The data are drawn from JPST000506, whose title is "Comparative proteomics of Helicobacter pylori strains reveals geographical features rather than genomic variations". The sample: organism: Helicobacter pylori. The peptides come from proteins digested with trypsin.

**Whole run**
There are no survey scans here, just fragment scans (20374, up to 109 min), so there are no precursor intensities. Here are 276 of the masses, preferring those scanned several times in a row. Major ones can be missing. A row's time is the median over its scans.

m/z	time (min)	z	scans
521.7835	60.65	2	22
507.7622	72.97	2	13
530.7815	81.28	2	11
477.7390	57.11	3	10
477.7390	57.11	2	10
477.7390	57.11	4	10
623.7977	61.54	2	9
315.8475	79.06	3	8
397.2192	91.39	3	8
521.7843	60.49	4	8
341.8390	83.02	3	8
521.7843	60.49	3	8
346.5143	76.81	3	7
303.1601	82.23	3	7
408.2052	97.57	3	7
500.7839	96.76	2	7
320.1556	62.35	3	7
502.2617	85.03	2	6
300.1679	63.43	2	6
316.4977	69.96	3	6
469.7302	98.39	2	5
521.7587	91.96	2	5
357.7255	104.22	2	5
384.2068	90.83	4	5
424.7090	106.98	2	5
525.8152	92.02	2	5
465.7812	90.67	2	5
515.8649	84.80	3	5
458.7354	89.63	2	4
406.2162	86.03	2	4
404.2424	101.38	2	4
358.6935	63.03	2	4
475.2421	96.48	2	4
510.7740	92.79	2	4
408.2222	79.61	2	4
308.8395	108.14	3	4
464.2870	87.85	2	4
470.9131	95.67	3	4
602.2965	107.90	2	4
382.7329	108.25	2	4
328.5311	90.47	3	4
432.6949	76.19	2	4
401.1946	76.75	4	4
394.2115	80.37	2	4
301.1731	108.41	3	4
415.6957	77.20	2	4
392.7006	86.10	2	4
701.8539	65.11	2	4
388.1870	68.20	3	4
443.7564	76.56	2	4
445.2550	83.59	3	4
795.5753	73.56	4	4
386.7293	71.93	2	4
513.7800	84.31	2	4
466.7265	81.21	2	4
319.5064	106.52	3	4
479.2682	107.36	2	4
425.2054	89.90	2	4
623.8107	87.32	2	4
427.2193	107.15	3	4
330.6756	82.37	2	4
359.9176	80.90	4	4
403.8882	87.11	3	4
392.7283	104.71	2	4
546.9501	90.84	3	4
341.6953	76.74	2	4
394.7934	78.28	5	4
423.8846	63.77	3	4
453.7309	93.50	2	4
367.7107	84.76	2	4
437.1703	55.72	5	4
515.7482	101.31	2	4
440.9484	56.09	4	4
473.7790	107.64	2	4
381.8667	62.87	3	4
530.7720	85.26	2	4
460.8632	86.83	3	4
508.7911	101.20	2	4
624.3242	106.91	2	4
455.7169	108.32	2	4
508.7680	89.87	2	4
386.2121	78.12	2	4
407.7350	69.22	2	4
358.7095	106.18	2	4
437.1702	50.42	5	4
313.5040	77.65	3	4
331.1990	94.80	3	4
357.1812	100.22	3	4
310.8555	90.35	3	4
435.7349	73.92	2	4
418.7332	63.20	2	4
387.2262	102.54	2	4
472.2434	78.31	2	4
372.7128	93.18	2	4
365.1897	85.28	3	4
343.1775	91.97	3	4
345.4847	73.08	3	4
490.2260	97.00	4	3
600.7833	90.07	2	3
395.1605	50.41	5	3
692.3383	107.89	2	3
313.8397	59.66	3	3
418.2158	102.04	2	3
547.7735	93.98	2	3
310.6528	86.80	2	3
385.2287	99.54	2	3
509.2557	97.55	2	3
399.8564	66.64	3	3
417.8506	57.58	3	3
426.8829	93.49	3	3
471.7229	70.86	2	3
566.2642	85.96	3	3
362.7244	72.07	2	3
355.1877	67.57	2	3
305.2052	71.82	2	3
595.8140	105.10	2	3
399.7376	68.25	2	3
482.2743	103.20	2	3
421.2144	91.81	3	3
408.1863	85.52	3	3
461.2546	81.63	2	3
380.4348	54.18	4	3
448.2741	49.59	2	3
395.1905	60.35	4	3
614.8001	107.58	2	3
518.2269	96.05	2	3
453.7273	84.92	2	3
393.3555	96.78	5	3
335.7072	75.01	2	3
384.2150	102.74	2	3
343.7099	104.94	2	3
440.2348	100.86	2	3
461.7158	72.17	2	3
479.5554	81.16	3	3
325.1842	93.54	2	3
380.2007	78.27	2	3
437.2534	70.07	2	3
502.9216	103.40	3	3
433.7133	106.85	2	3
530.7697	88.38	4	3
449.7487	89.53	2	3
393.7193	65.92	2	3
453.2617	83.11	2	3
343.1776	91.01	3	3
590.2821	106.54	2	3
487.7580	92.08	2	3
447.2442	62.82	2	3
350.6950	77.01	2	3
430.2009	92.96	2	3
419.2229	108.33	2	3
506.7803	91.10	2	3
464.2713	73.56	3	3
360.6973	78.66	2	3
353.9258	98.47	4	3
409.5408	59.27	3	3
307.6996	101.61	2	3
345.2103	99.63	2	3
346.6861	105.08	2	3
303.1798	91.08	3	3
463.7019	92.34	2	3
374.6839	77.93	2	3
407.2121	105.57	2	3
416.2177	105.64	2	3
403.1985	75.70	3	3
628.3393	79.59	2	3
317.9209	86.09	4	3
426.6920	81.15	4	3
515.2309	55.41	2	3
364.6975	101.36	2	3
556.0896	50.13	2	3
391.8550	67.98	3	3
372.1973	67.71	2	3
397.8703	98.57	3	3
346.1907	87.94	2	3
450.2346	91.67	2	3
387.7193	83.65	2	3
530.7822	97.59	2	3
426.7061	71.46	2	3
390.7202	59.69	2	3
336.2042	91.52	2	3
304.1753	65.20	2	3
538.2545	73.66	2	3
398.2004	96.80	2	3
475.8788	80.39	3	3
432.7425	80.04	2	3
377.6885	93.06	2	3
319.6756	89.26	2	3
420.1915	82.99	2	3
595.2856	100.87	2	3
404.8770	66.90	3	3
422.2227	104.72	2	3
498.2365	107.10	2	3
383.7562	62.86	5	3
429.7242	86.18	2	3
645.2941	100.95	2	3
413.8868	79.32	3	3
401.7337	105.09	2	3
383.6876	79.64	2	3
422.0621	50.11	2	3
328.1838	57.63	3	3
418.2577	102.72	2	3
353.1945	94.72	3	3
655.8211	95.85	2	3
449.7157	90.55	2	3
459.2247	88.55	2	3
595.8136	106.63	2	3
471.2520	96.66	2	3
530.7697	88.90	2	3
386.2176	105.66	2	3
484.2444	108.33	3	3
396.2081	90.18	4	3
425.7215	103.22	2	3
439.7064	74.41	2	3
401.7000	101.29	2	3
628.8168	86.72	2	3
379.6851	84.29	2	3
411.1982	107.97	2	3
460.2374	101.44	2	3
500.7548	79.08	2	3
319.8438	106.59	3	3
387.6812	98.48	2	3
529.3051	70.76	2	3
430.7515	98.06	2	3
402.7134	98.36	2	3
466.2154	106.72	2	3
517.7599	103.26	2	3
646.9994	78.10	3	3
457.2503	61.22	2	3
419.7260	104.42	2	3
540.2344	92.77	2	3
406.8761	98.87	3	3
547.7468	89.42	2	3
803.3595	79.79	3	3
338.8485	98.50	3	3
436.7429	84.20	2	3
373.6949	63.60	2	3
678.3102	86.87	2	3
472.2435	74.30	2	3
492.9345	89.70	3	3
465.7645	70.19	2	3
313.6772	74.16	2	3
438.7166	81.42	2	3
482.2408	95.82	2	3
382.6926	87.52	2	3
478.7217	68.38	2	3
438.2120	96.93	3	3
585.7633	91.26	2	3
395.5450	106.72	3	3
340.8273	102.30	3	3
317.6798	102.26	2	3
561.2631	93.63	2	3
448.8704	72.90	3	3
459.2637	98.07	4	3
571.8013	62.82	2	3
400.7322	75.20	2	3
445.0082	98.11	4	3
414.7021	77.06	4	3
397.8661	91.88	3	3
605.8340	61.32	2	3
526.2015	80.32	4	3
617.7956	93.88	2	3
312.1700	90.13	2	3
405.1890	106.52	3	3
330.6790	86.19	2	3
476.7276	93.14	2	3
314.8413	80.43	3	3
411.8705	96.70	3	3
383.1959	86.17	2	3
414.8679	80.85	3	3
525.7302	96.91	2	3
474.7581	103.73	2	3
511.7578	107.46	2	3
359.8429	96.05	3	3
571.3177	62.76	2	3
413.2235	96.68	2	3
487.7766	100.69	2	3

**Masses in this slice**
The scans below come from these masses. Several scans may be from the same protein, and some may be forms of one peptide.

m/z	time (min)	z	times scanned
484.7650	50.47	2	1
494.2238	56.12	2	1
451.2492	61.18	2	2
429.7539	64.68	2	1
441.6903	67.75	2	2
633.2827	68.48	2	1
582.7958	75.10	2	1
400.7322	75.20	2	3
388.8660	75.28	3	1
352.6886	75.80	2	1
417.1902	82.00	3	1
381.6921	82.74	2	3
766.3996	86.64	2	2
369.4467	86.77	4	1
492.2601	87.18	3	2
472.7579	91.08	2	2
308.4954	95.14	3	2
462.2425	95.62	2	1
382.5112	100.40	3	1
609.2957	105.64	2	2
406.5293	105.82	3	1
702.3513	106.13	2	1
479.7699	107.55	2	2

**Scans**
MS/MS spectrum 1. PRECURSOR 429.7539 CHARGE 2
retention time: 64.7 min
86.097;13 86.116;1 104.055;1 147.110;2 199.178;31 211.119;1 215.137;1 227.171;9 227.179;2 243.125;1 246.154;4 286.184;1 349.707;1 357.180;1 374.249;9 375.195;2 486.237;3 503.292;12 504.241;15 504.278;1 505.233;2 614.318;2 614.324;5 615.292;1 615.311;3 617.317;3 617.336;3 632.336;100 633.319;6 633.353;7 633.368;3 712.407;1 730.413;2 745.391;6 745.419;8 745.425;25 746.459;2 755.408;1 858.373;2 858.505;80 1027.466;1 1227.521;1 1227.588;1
Assignment: IIEEARK - 98%
Peak identities: 86.10 imm. L/I, 147.11 y1, 199.18 a2, 227.18 b2, 286.18 y2-NH3, 374.25 y3, 503.29 y4, 614.32 y5-H2O, 615.31 y5-NH3, 632.34 y5, 712.41 b6, 745.42 y6, 858.51 prec

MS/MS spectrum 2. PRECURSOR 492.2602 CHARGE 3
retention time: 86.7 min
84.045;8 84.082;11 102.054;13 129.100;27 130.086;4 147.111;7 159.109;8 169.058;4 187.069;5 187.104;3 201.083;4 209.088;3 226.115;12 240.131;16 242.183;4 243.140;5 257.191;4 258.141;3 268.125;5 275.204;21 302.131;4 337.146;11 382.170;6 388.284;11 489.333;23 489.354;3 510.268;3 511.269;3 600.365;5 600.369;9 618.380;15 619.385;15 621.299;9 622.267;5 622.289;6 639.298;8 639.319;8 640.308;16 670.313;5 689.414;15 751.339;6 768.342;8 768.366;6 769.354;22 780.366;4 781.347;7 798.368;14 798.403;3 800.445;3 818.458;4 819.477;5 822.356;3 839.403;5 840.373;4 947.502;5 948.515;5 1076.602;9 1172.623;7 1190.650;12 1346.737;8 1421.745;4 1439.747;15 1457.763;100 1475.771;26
Assignment: EGVNKEEAETIKK - 99%
Peak identities: 102.05 a1, 129.10 y1-H2O, 130.09 y1-NH3, 147.11 y1, 169.06 b2-H2O, 187.07 b2, 258.14 a3, 268.13 b3-H2O, 275.20 y2, 302.13 int. AET, 382.17 b4-H2O, 388.28 y3, 489.33 y4, 510.27 b5-H2O, 600.37 y5-H2O, 618.38 y5, 639.32 b6-H2O, 689.41 y6, 768.34 b7-H2O, 800.45 y7-H2O, 818.46 y7, 839.40 b8-H2O, 840.37 b8-NH3, 947.50 y8, 1172.62 y10-NH3

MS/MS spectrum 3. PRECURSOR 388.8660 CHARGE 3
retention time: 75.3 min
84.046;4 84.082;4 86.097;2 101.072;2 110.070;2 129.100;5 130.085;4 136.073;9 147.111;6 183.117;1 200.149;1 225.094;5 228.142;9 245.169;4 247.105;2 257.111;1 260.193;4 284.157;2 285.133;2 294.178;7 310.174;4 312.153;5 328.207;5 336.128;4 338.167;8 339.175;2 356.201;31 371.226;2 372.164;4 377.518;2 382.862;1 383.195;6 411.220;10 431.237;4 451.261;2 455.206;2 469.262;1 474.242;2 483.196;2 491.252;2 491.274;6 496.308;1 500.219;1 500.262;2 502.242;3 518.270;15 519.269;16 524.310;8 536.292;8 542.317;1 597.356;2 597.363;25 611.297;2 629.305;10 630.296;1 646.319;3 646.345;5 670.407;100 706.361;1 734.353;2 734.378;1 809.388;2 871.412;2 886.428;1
Assignment: RAQYQSHFK - 99%
Peak identities: 110.07 imm. H, 129.10 y1-H2O, 130.09 y1-NH3, 136.07 imm. Y, 147.11 y1, 200.15 a2, 228.14 b2, 294.18 y2, 328.21 a3, 339.18 b3-NH3, 356.20 b3, 372.16 int. SHF, 382.86 prec-H2O+++, 383.20 prec-NH3+++, 431.24 y3, 500.22 int. QSHF, 500.26 y4-H2O, 502.24 b4-NH3, 518.27 y4, 519.27 b4, 629.31 b5-H2O, 630.30 b5-NH3, 646.32 y5, 706.36 a6, 734.35 b6, 809.39 y6, 871.41 b7

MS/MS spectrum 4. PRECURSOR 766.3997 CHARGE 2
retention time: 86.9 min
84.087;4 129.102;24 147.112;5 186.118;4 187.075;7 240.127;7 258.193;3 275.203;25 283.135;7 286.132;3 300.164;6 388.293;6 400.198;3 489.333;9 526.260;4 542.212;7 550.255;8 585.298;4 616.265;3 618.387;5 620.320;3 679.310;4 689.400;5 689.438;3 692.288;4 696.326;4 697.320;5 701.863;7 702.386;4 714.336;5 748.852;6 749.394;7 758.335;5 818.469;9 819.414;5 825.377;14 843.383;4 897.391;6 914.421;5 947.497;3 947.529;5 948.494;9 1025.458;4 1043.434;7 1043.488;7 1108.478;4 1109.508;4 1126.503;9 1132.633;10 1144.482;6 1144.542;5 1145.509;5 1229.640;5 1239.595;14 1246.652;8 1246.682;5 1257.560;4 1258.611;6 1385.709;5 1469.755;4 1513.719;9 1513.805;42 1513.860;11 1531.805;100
Compared with scan 2, this peptide measures about 57.03 Da heavier. Shared peaks include that scan's b2, y1, y2, y3, y4, y5, y7 and y8.
Assignment: EGVNK[+57.0215]EEAETIKK - 90%
Peak identities: 129.10 y1-H2O, 147.11 y1, 187.08 b2, 275.20 y2, 388.29 y3, 489.33 y4, 585.30 b5, 618.39 y5, 696.33 b6-H2O, 697.32 b6-NH3, 714.34 b6, 818.47 y7, 825.38 b7-H2O, 843.38 b7, 897.39 b8-NH3, 914.42 b8, 947.50 y8, 1025.46 b9-H2O, 1126.50 b10-H2O, 1132.63 y9, 1229.64 y10-NH3, 1239.60 b11-H2O, 1246.65 y10, 1385.71 b12

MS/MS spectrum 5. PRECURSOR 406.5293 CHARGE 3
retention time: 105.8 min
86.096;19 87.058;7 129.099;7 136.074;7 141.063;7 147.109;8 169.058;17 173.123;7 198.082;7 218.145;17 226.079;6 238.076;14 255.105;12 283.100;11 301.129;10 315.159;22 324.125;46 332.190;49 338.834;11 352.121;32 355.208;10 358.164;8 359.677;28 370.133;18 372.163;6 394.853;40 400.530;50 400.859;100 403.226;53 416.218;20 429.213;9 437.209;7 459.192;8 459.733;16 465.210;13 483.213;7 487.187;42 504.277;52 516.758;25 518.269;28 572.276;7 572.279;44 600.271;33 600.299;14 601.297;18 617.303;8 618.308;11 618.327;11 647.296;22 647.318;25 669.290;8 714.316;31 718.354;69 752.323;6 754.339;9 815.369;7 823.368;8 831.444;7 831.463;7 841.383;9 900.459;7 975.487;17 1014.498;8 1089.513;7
Assignment: DAHYLNTANAK - 90%
Peak identities: 86.10 imm. L/I, 136.07 imm. Y, 147.11 y1, 169.06 b2-H2O, 218.15 y2, 301.13 int. HY, 315.16 y3-NH3, 324.13 b3, 332.19 y3, 372.16 int. AHY, 400.53 prec-H2O+++, 400.86 prec-NH3+++, 403.23 y4, 459.19 a4, 487.19 b4, 504.28 y5, 572.28 a5, 600.27 b5, 600.30 y6-H2O, 601.30 y6-NH3, 618.33 y6, 714.32 b6, 815.37 b7, 1014.50 y9-NH3

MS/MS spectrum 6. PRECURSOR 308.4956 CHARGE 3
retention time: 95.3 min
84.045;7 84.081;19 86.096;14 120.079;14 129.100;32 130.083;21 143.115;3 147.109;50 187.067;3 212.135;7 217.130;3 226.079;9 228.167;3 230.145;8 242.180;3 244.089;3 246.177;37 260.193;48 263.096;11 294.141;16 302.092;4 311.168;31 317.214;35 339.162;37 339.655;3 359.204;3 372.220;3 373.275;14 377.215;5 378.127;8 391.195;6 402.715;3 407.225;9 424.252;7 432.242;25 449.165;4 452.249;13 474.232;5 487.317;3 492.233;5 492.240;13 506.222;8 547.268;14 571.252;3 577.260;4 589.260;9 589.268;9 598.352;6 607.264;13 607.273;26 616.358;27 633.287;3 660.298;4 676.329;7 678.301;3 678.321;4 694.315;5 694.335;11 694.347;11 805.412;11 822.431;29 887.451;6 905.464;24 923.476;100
Assignment: TKFDDAVK - 99%
Peak identities: 84.08 imm. K-NH3, 120.08 imm. F, 129.10 y1-H2O, 130.08 y1-NH3, 147.11 y1, 212.14 b2-H2O, 228.17 y2-H2O, 230.15 b2, 246.18 y2, 317.21 y3, 339.16 y6-NH3++, 339.66 b6++, 359.20 b3-H2O, 377.22 b3, 378.13 int. FDD, 391.20 int. KFD, 402.72 y7-H2O++, 432.24 y4, 449.17 int. FDDA, 474.23 b4-H2O, 492.24 b4, 506.22 int. KFDD, 547.27 y5, 589.26 b5-H2O, 607.27 b5, 660.30 b6-H2O, 676.33 y6-H2O, 678.30 b6, 694.34 y6, 805.41 y7-NH3, 822.43 y7, 923.48 prec

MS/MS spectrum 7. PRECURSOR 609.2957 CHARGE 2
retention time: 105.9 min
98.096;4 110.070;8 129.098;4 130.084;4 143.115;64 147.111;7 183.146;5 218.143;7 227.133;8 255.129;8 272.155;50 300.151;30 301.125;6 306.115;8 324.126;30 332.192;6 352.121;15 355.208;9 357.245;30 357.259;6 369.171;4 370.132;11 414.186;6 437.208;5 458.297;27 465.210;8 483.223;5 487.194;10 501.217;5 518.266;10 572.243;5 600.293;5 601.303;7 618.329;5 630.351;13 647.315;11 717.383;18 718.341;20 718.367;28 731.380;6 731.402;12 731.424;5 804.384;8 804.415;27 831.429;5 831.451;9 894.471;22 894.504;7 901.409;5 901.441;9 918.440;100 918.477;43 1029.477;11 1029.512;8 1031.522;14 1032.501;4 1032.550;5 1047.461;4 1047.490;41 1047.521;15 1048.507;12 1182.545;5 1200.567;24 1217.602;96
Same neutral mass as scan 5, in a different charge state and at about the same time. The peaks in common include that scan's b3, b4, y1, y3 and y6.
Assignment: DAHYLNTANAK - 90%
Peak identities: 110.07 imm. H, 130.08 y1-NH3, 147.11 y1, 306.12 b3-H2O, 324.13 b3, 332.19 y3, 487.19 b4, 600.29 prec-H2O++, 601.30 y6-NH3, 618.33 y6, 731.40 y7, 894.47 y8, 1031.52 y9

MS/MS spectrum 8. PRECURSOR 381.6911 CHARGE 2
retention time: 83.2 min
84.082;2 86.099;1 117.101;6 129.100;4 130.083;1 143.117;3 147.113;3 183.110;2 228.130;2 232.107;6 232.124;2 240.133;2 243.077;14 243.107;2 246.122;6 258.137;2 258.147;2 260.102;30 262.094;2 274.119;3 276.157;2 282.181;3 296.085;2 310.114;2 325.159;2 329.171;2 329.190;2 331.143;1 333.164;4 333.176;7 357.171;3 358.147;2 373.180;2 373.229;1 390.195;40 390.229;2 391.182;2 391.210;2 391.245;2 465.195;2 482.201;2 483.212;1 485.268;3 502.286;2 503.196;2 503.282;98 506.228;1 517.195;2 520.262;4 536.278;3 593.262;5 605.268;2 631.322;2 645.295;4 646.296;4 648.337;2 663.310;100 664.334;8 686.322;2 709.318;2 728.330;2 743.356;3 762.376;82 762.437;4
Assignment: VC[+57.0215]IGGEK - 99%
Peak identities: 84.08 imm. K-NH3, 147.11 y1, 258.15 y2-H2O, 260.10 b2, 274.12 int. C[+57.0215]I, 276.16 y2, 331.14 int. C[+57.0215]IG, 333.18 y3, 373.18 prec-NH3++, 390.20 y4, 485.27 y5-H2O, 503.28 y5, 645.30 y6-H2O, 646.30 y6-NH3, 663.31 y6, 762.38 prec

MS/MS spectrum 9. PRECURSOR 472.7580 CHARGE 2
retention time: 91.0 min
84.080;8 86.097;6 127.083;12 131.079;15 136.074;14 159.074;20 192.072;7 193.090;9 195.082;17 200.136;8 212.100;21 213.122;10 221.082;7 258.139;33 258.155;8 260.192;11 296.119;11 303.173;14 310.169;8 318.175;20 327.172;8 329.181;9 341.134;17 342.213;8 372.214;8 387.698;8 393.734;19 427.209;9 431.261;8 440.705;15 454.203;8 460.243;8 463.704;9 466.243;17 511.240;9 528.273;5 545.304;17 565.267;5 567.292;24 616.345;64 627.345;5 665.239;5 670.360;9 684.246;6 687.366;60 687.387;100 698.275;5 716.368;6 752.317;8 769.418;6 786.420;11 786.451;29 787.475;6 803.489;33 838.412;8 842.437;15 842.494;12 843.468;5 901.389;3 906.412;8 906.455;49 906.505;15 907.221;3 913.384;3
Assignment: SAVAANIGNK - 99%
Peak identities: 84.08 imm. K-NH3, 86.10 imm. L/I, 131.08 a2, 159.07 b2, 318.18 y3, 329.18 b4, 393.73 y8++, 431.26 y4, 528.27 y5-NH3, 545.30 y5, 616.35 y6, 627.35 b7, 670.36 y7-NH3, 687.39 y7, 769.42 y8-NH3, 786.45 y8

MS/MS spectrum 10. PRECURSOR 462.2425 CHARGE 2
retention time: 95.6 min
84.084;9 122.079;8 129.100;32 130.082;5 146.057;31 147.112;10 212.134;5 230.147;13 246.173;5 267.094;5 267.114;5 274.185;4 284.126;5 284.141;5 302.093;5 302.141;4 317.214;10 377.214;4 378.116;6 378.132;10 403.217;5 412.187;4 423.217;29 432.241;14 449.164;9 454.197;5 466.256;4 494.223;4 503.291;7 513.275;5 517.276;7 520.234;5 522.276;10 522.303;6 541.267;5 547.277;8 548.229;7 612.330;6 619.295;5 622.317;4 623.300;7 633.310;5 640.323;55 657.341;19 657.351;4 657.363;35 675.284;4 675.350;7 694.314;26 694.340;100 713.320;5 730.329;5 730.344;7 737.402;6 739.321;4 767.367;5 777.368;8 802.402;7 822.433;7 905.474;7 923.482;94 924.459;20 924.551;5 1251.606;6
The same neutral mass as scan 6, at another charge and at about the same time. Recurring here: that scan's b2, b3, y1, y3, y4, y5, y6 and y7.
Assignment: TKFDDAVK - 99%
Peak identities: 129.10 y1-H2O, 147.11 y1, 212.13 b2-H2O, 230.15 b2, 302.09 int. DDA, 317.21 y3, 377.21 b3, 432.24 y4, 449.16 int. FDDA, 547.28 y5, 694.34 y6, 777.37 b7, 822.43 y7

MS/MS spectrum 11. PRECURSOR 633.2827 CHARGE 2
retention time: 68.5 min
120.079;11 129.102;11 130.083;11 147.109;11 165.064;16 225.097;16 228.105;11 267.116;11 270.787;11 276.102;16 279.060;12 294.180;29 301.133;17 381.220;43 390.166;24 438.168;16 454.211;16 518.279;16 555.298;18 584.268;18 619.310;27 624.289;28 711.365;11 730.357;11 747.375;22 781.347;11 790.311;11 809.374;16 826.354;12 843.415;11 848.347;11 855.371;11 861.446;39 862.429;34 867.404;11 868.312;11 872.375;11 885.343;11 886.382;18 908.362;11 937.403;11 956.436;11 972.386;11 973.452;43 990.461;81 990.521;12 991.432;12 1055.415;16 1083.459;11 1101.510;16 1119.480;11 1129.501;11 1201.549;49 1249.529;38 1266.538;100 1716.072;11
Assignment: M[+15.9949]QENQTHSFK - 99%
Peak identities: 120.08 imm. F, 129.10 y1-H2O, 276.10 b2, 294.18 y2, 381.22 y3, 518.28 y4, 619.31 y5, 624.29 prec-H2O++, 730.36 y6-NH3, 747.38 y6, 843.42 y7-H2O, 868.31 b7-NH3, 885.34 b7, 972.39 b8, 973.45 y8-NH3, 990.46 y8, 1101.51 y9-NH3

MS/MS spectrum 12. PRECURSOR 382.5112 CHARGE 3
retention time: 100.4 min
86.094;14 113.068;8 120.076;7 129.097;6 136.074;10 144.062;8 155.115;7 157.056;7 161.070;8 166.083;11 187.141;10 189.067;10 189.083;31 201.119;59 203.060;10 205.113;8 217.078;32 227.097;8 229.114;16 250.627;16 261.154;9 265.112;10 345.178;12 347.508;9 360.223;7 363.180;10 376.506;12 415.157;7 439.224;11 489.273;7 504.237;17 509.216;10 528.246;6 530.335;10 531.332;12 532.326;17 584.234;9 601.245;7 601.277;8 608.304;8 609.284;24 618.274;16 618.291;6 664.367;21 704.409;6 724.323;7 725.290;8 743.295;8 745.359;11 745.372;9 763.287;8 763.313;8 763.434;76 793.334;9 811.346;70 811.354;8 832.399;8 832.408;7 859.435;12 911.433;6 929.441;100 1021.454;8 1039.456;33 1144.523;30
Assignment: DTPSHSWTSK - 85%
Peak identities: 217.08 b2, 376.51 prec-H2O+++, 504.24 y4-NH3, 608.30 y5, 745.36 y6, 793.33 b7-H2O, 811.35 b7, 832.40 y7, 911.43 y8-H2O, 929.44 y8

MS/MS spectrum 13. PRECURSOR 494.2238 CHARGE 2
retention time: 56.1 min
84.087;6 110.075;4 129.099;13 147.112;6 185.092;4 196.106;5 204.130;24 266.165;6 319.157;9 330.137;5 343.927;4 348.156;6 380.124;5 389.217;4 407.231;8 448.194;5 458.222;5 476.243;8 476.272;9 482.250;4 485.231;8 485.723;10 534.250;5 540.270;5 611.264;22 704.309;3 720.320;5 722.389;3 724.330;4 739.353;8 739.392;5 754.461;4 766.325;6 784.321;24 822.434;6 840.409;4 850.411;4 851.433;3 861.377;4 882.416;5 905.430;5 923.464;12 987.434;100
Assignment: M[+15.9949]TKYEDGK - 99%
Peak identities: 147.11 y1, 185.09 b2-CH4SO, 204.13 y2, 319.16 y3, 448.19 y4, 611.26 y5, 720.32 b6-CH4SO, 739.35 y6, 784.32 b6, 840.41 y7, 987.43 prec

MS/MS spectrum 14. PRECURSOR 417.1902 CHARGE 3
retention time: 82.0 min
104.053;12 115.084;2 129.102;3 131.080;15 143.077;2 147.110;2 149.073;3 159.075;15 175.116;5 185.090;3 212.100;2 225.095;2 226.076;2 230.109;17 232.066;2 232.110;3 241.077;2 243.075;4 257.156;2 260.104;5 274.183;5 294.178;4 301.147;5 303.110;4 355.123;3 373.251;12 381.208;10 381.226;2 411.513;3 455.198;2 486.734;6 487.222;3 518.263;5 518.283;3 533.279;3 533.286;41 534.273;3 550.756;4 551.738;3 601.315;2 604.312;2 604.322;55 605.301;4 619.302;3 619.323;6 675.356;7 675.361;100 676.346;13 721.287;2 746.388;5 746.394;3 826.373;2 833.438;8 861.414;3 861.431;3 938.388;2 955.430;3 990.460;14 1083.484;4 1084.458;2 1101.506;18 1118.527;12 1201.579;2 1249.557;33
Relative to scan 11, the neutral mass is about 16.00 Da lighter. Shared peaks include that scan's y2, y5 and y8. Shifted by that mass: that scan's b2 to 260.10.
Assignment: MQENQTHSFK - 99%
Peak identities: 104.05 imm. M, 129.10 y1-H2O, 147.11 y1, 232.11 a2, 243.08 b2-NH3, 260.10 b2, 294.18 y2, 381.21 y3, 411.51 prec-NH3+++, 486.73 y8-H2O++, 487.22 y8-NH3++, 518.26 y4, 550.76 y9-H2O++, 601.32 y5-H2O, 619.32 y5, 861.41 y7, 938.39 b8-H2O, 990.46 y8, 1101.51 y9-NH3, 1118.53 y9, 1249.56 prec
Probable co-eluting peptide: SAAAC[+57.0215]VVR [z=2] - 159.08 b2, 175.12 y1, 274.18 y2, 301.15 b4, 373.25 y3, 533.28 y4, 604.32 y5, 675.36 y6, 746.39 y7

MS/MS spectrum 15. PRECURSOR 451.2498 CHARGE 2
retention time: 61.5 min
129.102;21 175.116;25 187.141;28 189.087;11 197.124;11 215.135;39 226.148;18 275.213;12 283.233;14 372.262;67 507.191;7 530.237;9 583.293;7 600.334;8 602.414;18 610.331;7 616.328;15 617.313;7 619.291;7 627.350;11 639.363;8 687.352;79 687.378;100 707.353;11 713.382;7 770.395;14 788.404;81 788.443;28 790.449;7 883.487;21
Assignment: ITAEDPKK - 99%
Peak identities: 129.10 y1-H2O, 187.14 a2, 275.21 y2, 372.26 y3, 530.24 b5, 616.33 y5, 687.38 y6, 770.40 y7-H2O, 788.40 y7

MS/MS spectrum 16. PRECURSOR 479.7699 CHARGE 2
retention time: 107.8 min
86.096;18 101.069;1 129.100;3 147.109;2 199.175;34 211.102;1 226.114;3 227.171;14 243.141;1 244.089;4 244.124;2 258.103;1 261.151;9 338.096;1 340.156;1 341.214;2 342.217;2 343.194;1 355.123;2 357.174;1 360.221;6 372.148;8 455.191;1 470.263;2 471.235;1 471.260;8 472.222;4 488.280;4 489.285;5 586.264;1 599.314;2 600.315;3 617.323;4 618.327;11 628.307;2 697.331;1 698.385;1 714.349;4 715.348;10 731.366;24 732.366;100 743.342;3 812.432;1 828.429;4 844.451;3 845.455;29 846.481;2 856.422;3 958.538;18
Assignment: LLNEQVNK selected as M+1 - 90% / KVNENLNK - 5%
Peak identities (top candidate): 86.10 imm. L/I, 101.07 imm. Q, 261.15 y2, 341.21 b3, 343.19 y3-NH3, 357.17 int. LNE, 360.22 y3, 372.15 int. NEQ, 470.26 b4, 471.26 y4-NH3, 488.28 y4, 599.31 y5-H2O, 600.32 y5-H2O isotope, 617.32 y5, 618.33 y5 isotope, 714.35 y6-NH3, 715.35 y6-NH3 isotope, 731.37 y6, 732.37 y6 isotope, 844.45 y7, 845.46 y7 isotope

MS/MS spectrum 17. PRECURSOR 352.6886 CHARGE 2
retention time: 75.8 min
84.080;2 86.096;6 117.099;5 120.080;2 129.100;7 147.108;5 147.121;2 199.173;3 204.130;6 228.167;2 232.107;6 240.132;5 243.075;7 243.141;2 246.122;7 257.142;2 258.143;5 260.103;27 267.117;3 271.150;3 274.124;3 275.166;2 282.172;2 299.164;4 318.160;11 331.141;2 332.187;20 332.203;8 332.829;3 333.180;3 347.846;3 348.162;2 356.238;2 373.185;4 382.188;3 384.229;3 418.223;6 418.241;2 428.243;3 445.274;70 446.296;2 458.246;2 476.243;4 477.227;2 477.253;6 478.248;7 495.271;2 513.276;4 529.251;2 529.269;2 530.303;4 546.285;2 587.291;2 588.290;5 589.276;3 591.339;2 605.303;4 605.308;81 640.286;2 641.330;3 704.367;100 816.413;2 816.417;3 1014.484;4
Assignment: VC[+57.0215]IGGAK - 70%
Peak identities: 84.08 imm. K-NH3, 86.10 imm. L/I, 129.10 y1-H2O, 147.11 y1, 232.11 a2, 258.14 y3-NH3, 260.10 b2, 275.17 y3, 331.14 int. C[+57.0215]IG, 332.19 y4, 373.19 b3, 428.24 y5-NH3, 445.27 y5, 605.31 y6, 704.37 prec

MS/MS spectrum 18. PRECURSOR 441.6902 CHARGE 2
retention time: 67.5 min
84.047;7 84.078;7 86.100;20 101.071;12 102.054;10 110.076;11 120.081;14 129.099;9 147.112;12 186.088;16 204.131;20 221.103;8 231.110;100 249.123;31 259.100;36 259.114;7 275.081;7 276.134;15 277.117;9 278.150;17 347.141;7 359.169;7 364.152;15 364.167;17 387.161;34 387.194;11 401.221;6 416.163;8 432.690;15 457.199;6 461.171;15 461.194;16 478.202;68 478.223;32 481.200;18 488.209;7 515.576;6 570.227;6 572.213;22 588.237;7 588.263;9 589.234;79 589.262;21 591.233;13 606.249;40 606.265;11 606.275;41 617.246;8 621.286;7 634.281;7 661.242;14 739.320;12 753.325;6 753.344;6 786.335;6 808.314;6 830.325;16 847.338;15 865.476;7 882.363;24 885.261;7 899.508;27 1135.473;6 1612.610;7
Assignment: EFQNC[+57.0215]GK - 99%
Peak identities: 101.07 imm. Q, 102.05 a1, 120.08 imm. F, 147.11 y1, 204.13 y2, 249.12 a2, 277.12 b2, 347.14 y3-NH3, 364.17 y3, 387.16 b3-H2O, 432.69 prec-H2O++, 478.20 y4, 589.23 y5-NH3, 606.27 y5, 661.24 b5-H2O, 753.34 y6

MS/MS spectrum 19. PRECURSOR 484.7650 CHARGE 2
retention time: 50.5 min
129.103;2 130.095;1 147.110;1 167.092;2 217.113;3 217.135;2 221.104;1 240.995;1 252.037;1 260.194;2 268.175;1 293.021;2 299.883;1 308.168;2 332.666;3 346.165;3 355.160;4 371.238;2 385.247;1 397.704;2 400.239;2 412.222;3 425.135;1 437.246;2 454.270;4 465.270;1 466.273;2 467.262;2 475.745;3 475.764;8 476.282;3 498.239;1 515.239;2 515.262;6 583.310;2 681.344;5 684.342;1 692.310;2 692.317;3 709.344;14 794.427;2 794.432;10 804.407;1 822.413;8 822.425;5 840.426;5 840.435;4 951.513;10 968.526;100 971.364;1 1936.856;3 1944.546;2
Assignment: KRDDH[+57.0215]LK - 90%
Peak identities: 129.10 y1-H2O, 147.11 y1, 260.19 y2, 268.18 b2-NH3, 346.17 b5-H2O++, 437.25 y3-NH3, 454.27 y3, 475.76 prec-H2O++, 498.24 b4-NH3, 515.26 b4, 681.34 a5, 684.34 y5, 692.31 b5-NH3, 709.34 b5, 794.43 a6, 804.41 b6-H2O, 822.43 b6, 840.44 y6, 968.53 prec

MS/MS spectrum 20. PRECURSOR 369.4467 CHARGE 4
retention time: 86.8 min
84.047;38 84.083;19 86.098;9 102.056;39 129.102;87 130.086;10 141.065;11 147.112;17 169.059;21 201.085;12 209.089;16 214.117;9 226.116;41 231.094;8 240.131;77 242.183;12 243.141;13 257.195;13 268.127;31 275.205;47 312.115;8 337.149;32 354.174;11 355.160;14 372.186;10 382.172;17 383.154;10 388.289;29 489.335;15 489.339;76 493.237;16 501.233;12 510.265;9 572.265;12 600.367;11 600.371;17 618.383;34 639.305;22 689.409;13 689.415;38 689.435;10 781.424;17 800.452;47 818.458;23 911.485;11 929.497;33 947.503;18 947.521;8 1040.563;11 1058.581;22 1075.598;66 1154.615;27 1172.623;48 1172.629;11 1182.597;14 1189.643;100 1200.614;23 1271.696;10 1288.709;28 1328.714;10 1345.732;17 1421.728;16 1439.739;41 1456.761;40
Same neutral mass as scan 2, in a different charge state and at about the same time. Recurring here: that scan's y1, y2, y3, y4, y5, y6, y7 and y8.
Assignment: EGVNKEEAETIKK - 99%
Peak identities: 86.10 imm. L/I, 102.06 a1, 129.10 y1-H2O, 130.09 y1-NH3, 147.11 y1, 169.06 b2-H2O, 201.09 int. EA, 214.12 int. VN, 242.18 int. IK, 257.20 y2-H2O, 268.13 b3-H2O, 275.21 y2, 354.17 int. NKE-H2O, 372.19 int. NKE, 382.17 b4-H2O, 383.15 b4-NH3, 388.29 y3, 489.34 y4, 501.23 int. NKEE, 510.27 b5-H2O, 600.37 y5-H2O, 618.38 y5, 639.31 b6-H2O, 689.42 y6, 800.45 y7-H2O, 818.46 y7, 929.50 y8-H2O, 947.50 y8, 1058.58 y9-NH3, 1075.60 y9, 1172.62 y10-NH3, 1189.64 y10, 1271.70 y11-NH3, 1288.71 y11, 1328.71 y12-NH3, 1345.73 y12

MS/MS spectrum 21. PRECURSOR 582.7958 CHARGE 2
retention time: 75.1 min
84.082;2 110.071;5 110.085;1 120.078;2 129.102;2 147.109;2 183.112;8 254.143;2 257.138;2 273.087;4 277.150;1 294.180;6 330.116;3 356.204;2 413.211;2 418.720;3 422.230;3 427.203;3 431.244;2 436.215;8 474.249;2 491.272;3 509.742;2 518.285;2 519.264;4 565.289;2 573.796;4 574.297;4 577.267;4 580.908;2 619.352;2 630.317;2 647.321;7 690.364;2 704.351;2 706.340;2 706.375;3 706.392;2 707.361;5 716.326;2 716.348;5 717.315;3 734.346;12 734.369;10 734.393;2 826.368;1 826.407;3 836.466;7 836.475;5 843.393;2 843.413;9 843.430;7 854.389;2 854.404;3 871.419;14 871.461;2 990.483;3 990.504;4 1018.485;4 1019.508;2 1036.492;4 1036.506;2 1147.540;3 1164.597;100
The same neutral mass as scan 3, at another charge and at about the same time. Recurring here: scan 3's b3, b4, b6, b7, y2 and y3.
Assignment: RAQYQSHFK - 99%
Peak identities: 110.07 imm. H, 129.10 y1-H2O, 277.15 y2-NH3, 294.18 y2, 356.20 b3, 427.20 b7-H2O++, 431.24 y3, 436.22 b7++, 491.27 a4, 509.74 b8++, 519.26 b4, 573.80 prec-H2O++, 574.30 prec-NH3++, 647.32 b5, 716.35 b6-H2O, 734.37 b6, 854.39 b7-NH3, 871.42 b7, 990.48 y8-H2O, 1018.49 b8, 1164.60 prec

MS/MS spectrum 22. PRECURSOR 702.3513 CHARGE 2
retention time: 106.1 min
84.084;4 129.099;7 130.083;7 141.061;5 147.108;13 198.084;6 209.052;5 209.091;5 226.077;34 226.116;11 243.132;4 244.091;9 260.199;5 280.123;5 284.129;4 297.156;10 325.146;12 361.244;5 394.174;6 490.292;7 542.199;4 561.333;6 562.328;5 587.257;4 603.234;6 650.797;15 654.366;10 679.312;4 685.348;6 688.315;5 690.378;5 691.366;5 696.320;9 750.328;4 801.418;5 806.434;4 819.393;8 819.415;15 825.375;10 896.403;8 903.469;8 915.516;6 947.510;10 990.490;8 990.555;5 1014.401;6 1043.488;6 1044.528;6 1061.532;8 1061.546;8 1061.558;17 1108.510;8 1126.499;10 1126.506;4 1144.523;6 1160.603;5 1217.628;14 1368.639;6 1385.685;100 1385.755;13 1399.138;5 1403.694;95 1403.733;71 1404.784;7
Relative to scan 4, the neutral mass is about 128.10 Da lighter. Shifted by that mass: that scan's y3 to 260.20 (y2 here), y4 to 361.24 (y3 here), y5 to 490.29 (y4 here), y7 to 690.38 (y6 here), y8 to 819.42 (y7 here).
Assignment: [+57.0215]-EGVNKEEAETIK - 65% / E[+57.0215]GVNKEEAETIK - 25%
Peak identities (top candidate): 244.09 b2, 260.20 y2, 325.15 b3-H2O, 361.24 y3, 490.29 y4, 561.33 y5, 690.38 y6, 696.32 b6-H2O, 801.42 y7-H2O, 819.42 y7, 825.38 b7-H2O, 896.40 b8-H2O, 947.51 y8, 1043.49 b9, 1044.53 y9-NH3, 1061.55 y9, 1126.50 b10-H2O, 1144.52 b10, 1160.60 y10, 1217.63 y11

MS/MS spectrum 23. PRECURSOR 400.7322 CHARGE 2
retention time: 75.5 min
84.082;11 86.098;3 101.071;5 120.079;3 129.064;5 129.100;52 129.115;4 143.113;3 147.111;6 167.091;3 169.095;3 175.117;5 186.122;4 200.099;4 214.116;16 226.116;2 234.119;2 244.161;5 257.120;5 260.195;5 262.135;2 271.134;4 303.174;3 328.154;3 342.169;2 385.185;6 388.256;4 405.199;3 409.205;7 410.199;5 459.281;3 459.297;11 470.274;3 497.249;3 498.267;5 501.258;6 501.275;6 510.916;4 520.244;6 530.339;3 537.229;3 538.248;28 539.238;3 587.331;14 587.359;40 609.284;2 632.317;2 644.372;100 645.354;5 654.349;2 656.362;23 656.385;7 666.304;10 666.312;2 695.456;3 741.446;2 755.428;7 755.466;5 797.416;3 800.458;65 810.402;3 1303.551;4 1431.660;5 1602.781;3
Assignment: [+57.0215]-VGGAAQIK - 75%
Peak identities: 86.10 imm. L/I, 101.07 imm. Q, 129.06 int. GA, 129.10 a1, 147.11 y1, 186.12 a2, 214.12 b2, 260.20 y2, 388.26 y3, 459.30 y4, 530.34 y5, 587.36 y6, 644.37 y7, 654.35 b7, 800.46 prec

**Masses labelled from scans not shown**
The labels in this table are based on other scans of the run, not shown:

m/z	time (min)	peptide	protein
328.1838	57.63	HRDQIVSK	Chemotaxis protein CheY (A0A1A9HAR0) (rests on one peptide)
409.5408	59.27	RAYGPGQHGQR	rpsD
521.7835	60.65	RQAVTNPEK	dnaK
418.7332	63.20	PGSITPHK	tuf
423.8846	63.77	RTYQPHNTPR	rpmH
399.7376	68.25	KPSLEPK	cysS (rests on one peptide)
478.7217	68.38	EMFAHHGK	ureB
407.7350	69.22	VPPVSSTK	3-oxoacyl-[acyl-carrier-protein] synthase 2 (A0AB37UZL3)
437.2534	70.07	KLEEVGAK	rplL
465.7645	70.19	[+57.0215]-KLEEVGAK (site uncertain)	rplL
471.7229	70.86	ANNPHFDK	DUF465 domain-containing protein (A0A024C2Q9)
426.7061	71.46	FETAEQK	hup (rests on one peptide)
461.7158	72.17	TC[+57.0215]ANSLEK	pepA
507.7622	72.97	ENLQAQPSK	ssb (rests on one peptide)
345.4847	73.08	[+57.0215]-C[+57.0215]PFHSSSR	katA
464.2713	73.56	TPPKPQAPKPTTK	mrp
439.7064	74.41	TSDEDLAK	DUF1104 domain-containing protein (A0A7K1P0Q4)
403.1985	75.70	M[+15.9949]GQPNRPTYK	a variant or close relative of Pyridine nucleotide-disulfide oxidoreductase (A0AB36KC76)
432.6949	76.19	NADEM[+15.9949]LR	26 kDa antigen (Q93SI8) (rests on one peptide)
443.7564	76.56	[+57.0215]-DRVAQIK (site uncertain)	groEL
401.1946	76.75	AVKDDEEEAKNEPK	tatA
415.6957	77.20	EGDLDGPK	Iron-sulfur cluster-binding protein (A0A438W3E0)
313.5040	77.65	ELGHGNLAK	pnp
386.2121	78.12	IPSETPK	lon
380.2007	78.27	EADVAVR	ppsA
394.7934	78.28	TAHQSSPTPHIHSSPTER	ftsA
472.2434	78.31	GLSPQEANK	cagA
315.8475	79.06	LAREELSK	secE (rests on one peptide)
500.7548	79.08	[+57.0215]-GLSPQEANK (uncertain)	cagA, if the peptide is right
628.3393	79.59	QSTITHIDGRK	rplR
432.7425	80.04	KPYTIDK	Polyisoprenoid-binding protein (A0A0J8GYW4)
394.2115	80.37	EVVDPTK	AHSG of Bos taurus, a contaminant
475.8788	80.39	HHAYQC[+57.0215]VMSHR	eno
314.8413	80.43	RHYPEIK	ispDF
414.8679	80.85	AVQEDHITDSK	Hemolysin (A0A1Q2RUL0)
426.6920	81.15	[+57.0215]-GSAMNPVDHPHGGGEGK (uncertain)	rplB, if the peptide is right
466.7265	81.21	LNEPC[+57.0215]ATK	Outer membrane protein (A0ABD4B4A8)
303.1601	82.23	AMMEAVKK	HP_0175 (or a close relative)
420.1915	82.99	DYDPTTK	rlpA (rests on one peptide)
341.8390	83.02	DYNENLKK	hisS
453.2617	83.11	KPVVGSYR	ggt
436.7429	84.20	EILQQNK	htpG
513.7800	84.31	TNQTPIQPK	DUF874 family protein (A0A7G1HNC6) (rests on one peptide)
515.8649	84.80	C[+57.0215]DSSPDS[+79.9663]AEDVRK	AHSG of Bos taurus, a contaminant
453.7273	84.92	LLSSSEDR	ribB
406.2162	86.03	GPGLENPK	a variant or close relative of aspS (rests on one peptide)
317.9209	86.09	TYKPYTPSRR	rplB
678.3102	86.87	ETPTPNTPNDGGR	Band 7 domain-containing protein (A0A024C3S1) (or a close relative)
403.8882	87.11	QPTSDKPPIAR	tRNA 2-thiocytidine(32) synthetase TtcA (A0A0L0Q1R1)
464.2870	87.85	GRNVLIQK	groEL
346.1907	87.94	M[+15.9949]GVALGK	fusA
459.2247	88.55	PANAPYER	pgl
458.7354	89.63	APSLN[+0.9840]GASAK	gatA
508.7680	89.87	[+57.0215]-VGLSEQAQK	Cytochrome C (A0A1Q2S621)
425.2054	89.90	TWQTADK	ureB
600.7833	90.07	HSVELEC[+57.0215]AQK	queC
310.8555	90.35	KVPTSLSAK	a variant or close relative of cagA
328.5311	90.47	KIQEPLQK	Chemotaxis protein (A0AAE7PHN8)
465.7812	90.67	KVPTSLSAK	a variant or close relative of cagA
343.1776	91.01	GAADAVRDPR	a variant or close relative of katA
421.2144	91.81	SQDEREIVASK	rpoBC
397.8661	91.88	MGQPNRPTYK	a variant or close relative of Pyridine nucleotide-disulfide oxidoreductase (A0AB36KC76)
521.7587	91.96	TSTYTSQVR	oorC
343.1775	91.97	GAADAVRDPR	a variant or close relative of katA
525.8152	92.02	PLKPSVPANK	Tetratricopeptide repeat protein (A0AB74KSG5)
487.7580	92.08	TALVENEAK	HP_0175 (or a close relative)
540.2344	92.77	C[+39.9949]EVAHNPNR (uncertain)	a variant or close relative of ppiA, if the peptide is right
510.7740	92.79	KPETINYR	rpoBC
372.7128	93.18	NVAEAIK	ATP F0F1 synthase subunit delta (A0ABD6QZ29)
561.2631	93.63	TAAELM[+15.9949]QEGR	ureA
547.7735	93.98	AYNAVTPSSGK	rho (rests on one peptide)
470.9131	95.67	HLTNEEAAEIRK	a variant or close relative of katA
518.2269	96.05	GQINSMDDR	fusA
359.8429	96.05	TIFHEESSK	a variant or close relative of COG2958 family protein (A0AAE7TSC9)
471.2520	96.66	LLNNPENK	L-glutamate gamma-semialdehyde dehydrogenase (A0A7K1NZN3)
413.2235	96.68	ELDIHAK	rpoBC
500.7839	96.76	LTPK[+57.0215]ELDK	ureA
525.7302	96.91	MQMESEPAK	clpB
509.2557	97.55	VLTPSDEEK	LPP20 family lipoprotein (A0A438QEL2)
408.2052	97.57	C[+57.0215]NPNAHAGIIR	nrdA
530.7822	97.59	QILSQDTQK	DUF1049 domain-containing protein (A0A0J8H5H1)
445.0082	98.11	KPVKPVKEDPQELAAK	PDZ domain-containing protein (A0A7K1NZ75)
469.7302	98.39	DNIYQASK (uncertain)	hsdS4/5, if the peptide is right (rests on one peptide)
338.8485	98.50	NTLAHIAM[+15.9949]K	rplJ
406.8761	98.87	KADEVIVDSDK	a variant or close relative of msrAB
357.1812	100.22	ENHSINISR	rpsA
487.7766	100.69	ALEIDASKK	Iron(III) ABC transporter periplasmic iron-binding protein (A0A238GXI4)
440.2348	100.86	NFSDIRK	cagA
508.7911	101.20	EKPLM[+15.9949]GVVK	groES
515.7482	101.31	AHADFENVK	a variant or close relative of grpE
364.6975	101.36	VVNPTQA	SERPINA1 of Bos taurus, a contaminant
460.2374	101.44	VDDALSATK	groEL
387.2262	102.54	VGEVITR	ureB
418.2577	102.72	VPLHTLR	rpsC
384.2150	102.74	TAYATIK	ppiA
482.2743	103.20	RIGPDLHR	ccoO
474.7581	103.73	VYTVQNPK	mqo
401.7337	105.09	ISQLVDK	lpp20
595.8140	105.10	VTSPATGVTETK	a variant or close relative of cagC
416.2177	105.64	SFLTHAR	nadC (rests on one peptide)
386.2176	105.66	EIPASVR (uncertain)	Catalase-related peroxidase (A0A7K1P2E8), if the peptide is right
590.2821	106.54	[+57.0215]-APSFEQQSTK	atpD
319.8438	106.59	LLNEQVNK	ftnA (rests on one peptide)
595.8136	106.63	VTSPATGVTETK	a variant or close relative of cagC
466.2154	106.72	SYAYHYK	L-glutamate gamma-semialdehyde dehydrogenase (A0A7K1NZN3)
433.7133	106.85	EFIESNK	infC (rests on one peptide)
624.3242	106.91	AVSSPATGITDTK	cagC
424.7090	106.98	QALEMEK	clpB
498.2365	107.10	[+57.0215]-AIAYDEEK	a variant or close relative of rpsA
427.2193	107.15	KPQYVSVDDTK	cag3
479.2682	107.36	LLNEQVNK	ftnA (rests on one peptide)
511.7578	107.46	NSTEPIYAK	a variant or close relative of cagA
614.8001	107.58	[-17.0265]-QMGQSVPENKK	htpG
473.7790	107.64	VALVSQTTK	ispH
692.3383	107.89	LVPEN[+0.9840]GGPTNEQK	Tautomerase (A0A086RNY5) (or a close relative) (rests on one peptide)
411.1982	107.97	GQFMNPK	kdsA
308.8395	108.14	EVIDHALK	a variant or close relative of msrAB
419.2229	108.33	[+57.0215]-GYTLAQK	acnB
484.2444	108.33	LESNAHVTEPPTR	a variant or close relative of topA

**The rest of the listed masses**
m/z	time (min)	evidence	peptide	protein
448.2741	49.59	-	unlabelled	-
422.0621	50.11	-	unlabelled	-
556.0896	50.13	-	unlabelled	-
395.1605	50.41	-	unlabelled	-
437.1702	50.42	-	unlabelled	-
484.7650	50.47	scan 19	KRDDH[+57.0215]LK	Polyisoprenoid-binding protein (A0A0J8GYW4)
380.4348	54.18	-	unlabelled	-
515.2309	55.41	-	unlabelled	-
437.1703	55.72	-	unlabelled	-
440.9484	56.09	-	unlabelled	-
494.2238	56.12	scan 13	M[+15.9949]TKYEDGK	Polyisoprenoid-binding protein (A0A0J8GYW4)
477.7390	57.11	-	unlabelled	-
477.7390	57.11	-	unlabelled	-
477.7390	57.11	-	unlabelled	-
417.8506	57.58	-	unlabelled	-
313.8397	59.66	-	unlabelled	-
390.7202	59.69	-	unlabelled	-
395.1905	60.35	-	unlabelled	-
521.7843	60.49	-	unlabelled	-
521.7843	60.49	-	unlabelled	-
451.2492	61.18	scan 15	ITAEDPKK	Biotin carboxylase (A0A1A9HET4)
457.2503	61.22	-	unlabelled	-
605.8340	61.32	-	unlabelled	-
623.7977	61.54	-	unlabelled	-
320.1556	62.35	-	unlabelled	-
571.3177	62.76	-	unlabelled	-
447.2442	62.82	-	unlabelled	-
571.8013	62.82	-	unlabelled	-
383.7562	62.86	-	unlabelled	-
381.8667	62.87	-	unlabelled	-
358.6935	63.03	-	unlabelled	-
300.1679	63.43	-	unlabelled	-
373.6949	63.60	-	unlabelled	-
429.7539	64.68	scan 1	IIEEARK	DUF2130 domain-containing protein (A0A7K1P1I7)
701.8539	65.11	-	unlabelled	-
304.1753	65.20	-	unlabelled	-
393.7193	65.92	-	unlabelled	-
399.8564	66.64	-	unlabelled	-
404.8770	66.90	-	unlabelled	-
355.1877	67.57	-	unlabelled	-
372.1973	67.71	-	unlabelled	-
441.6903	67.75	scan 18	EFQNC[+57.0215]GK	DUF2130 domain-containing protein (A0A7K1P1I7)
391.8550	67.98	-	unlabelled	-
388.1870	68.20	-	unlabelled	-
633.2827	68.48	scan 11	M[+15.9949]QENQTHSFK	DUF2130 domain-containing protein (A0A7K1P1I7)
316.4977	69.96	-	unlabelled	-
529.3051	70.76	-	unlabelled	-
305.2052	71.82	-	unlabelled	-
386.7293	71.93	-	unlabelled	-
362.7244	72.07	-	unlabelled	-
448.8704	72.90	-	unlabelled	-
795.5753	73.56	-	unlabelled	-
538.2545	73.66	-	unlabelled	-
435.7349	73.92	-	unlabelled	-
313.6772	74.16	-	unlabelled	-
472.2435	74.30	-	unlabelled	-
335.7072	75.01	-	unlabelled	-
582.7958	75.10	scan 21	RAQYQSHFK	DUF2130 domain-containing protein (A0A7K1P1I7)
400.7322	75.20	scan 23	[+57.0215]-VGGAAQIK (uncertain)	atpA, if the peptide is right
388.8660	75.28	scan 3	RAQYQSHFK	DUF2130 domain-containing protein (A0A7K1P1I7)
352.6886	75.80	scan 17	VC[+57.0215]IGGAK (uncertain)	Biotin carboxylase (A0A1A9HET4), if the peptide is right
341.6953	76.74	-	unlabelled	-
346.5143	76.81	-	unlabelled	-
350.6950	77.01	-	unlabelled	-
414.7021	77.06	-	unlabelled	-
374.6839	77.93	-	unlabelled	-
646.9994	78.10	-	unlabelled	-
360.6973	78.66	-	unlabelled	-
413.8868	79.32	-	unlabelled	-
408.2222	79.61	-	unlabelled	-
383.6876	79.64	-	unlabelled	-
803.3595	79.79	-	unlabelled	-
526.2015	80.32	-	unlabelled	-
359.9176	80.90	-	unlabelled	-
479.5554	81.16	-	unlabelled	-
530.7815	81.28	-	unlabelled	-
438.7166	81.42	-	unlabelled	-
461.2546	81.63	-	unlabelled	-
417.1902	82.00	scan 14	MQENQTHSFK	DUF2130 domain-containing protein (A0A7K1P1I7)
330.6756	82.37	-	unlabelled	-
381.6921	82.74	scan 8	VC[+57.0215]IGGEK	a variant or close relative of Biotin carboxylase (A0A1A9HET4)
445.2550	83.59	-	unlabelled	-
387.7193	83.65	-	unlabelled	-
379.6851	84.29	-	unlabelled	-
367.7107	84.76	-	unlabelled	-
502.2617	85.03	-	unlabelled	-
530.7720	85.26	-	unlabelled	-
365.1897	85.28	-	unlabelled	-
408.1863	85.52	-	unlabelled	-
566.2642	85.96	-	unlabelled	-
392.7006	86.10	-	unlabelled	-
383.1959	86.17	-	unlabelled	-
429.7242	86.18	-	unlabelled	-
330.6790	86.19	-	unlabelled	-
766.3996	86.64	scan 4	EGVNK[+57.0215]EEAETIKK	rplL
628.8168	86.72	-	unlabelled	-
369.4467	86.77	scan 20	EGVNKEEAETIKK	rplL
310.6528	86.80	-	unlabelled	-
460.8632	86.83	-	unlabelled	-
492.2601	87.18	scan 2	EGVNKEEAETIKK	rplL
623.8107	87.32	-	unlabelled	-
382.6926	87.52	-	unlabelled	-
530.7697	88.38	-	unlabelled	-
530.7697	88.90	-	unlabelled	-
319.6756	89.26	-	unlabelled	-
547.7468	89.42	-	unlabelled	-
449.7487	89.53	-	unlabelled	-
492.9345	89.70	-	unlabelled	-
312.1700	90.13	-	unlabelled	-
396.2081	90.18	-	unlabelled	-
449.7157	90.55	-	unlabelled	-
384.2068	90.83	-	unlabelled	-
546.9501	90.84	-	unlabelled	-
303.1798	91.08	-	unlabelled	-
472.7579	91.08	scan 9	SAVAANIGNK	alpA
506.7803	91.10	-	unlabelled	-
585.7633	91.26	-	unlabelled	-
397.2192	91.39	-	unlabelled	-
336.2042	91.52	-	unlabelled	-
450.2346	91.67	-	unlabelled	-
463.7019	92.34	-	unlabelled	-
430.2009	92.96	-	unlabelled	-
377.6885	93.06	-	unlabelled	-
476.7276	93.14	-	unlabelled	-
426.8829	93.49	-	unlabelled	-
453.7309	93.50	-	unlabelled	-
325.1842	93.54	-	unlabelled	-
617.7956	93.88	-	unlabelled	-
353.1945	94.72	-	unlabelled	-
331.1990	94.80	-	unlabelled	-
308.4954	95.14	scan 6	TKFDDAVK	a variant or close relative of DUF2130 domain-containing protein (A0A7K1P1I7)
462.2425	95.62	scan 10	TKFDDAVK	a variant or close relative of DUF2130 domain-containing protein (A0A7K1P1I7)
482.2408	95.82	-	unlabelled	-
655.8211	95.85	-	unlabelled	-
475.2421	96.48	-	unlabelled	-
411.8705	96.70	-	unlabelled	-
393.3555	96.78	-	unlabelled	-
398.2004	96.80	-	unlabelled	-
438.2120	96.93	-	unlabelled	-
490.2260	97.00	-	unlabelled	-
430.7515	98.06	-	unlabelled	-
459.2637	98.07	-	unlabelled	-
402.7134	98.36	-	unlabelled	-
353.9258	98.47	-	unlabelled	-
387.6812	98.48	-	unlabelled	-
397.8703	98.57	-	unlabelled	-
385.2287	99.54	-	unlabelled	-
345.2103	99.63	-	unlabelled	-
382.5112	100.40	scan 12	DTPSHSWTSK	YifB family Mg chelatase-like AAA ATPase (A0A7K1P0C2)
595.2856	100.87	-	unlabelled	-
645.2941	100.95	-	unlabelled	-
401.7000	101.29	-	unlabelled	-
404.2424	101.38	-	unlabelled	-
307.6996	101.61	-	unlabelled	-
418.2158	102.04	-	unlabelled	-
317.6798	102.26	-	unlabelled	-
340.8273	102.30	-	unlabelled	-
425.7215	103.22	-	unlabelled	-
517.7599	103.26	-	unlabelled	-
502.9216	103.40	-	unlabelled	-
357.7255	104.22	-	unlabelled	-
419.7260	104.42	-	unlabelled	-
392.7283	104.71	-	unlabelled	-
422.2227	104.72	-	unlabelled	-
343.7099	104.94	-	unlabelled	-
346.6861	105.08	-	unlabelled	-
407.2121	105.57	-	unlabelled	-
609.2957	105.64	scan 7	DAHYLNTANAK	Biotin carboxylase (A0A1A9HET4)
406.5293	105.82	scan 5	DAHYLNTANAK	Biotin carboxylase (A0A1A9HET4)
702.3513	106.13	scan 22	[+57.0215]-EGVNKEEAETIK (site uncertain)	rplL
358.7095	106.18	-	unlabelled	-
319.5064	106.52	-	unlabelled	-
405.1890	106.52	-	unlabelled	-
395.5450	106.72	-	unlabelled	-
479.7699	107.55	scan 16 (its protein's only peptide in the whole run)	LLNEQVNK selected as M+1	ftnA (rests on one peptide)
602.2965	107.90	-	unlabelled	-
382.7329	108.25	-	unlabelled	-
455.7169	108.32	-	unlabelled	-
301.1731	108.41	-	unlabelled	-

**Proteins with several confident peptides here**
- Scans 1, 3, 6, 10, 11, 14, 18 and 21: 5 peptides of DUF2130 domain-containing protein (F7218_06250, A0A7K1P1I7) or of its close relatives.
- Scans 2, 4, 20 and 22: 2 peptides of Large ribosomal subunit protein bL12 (rplL, P55834). These scans cover residues 101-113 of its 125 residues.
- Scans 5, 7, 8 and 15: 3 peptides of Biotin carboxylase (AA977_04950, A0A1A9HET4) or of its close relatives. Scan 17 may belong here too.
- Scans 13 and 19: 2 peptides of Polyisoprenoid-binding protein (HK440_07125, A0A0J8GYW4). These scans cover residues 79-85 and 102-109 of its 182 residues.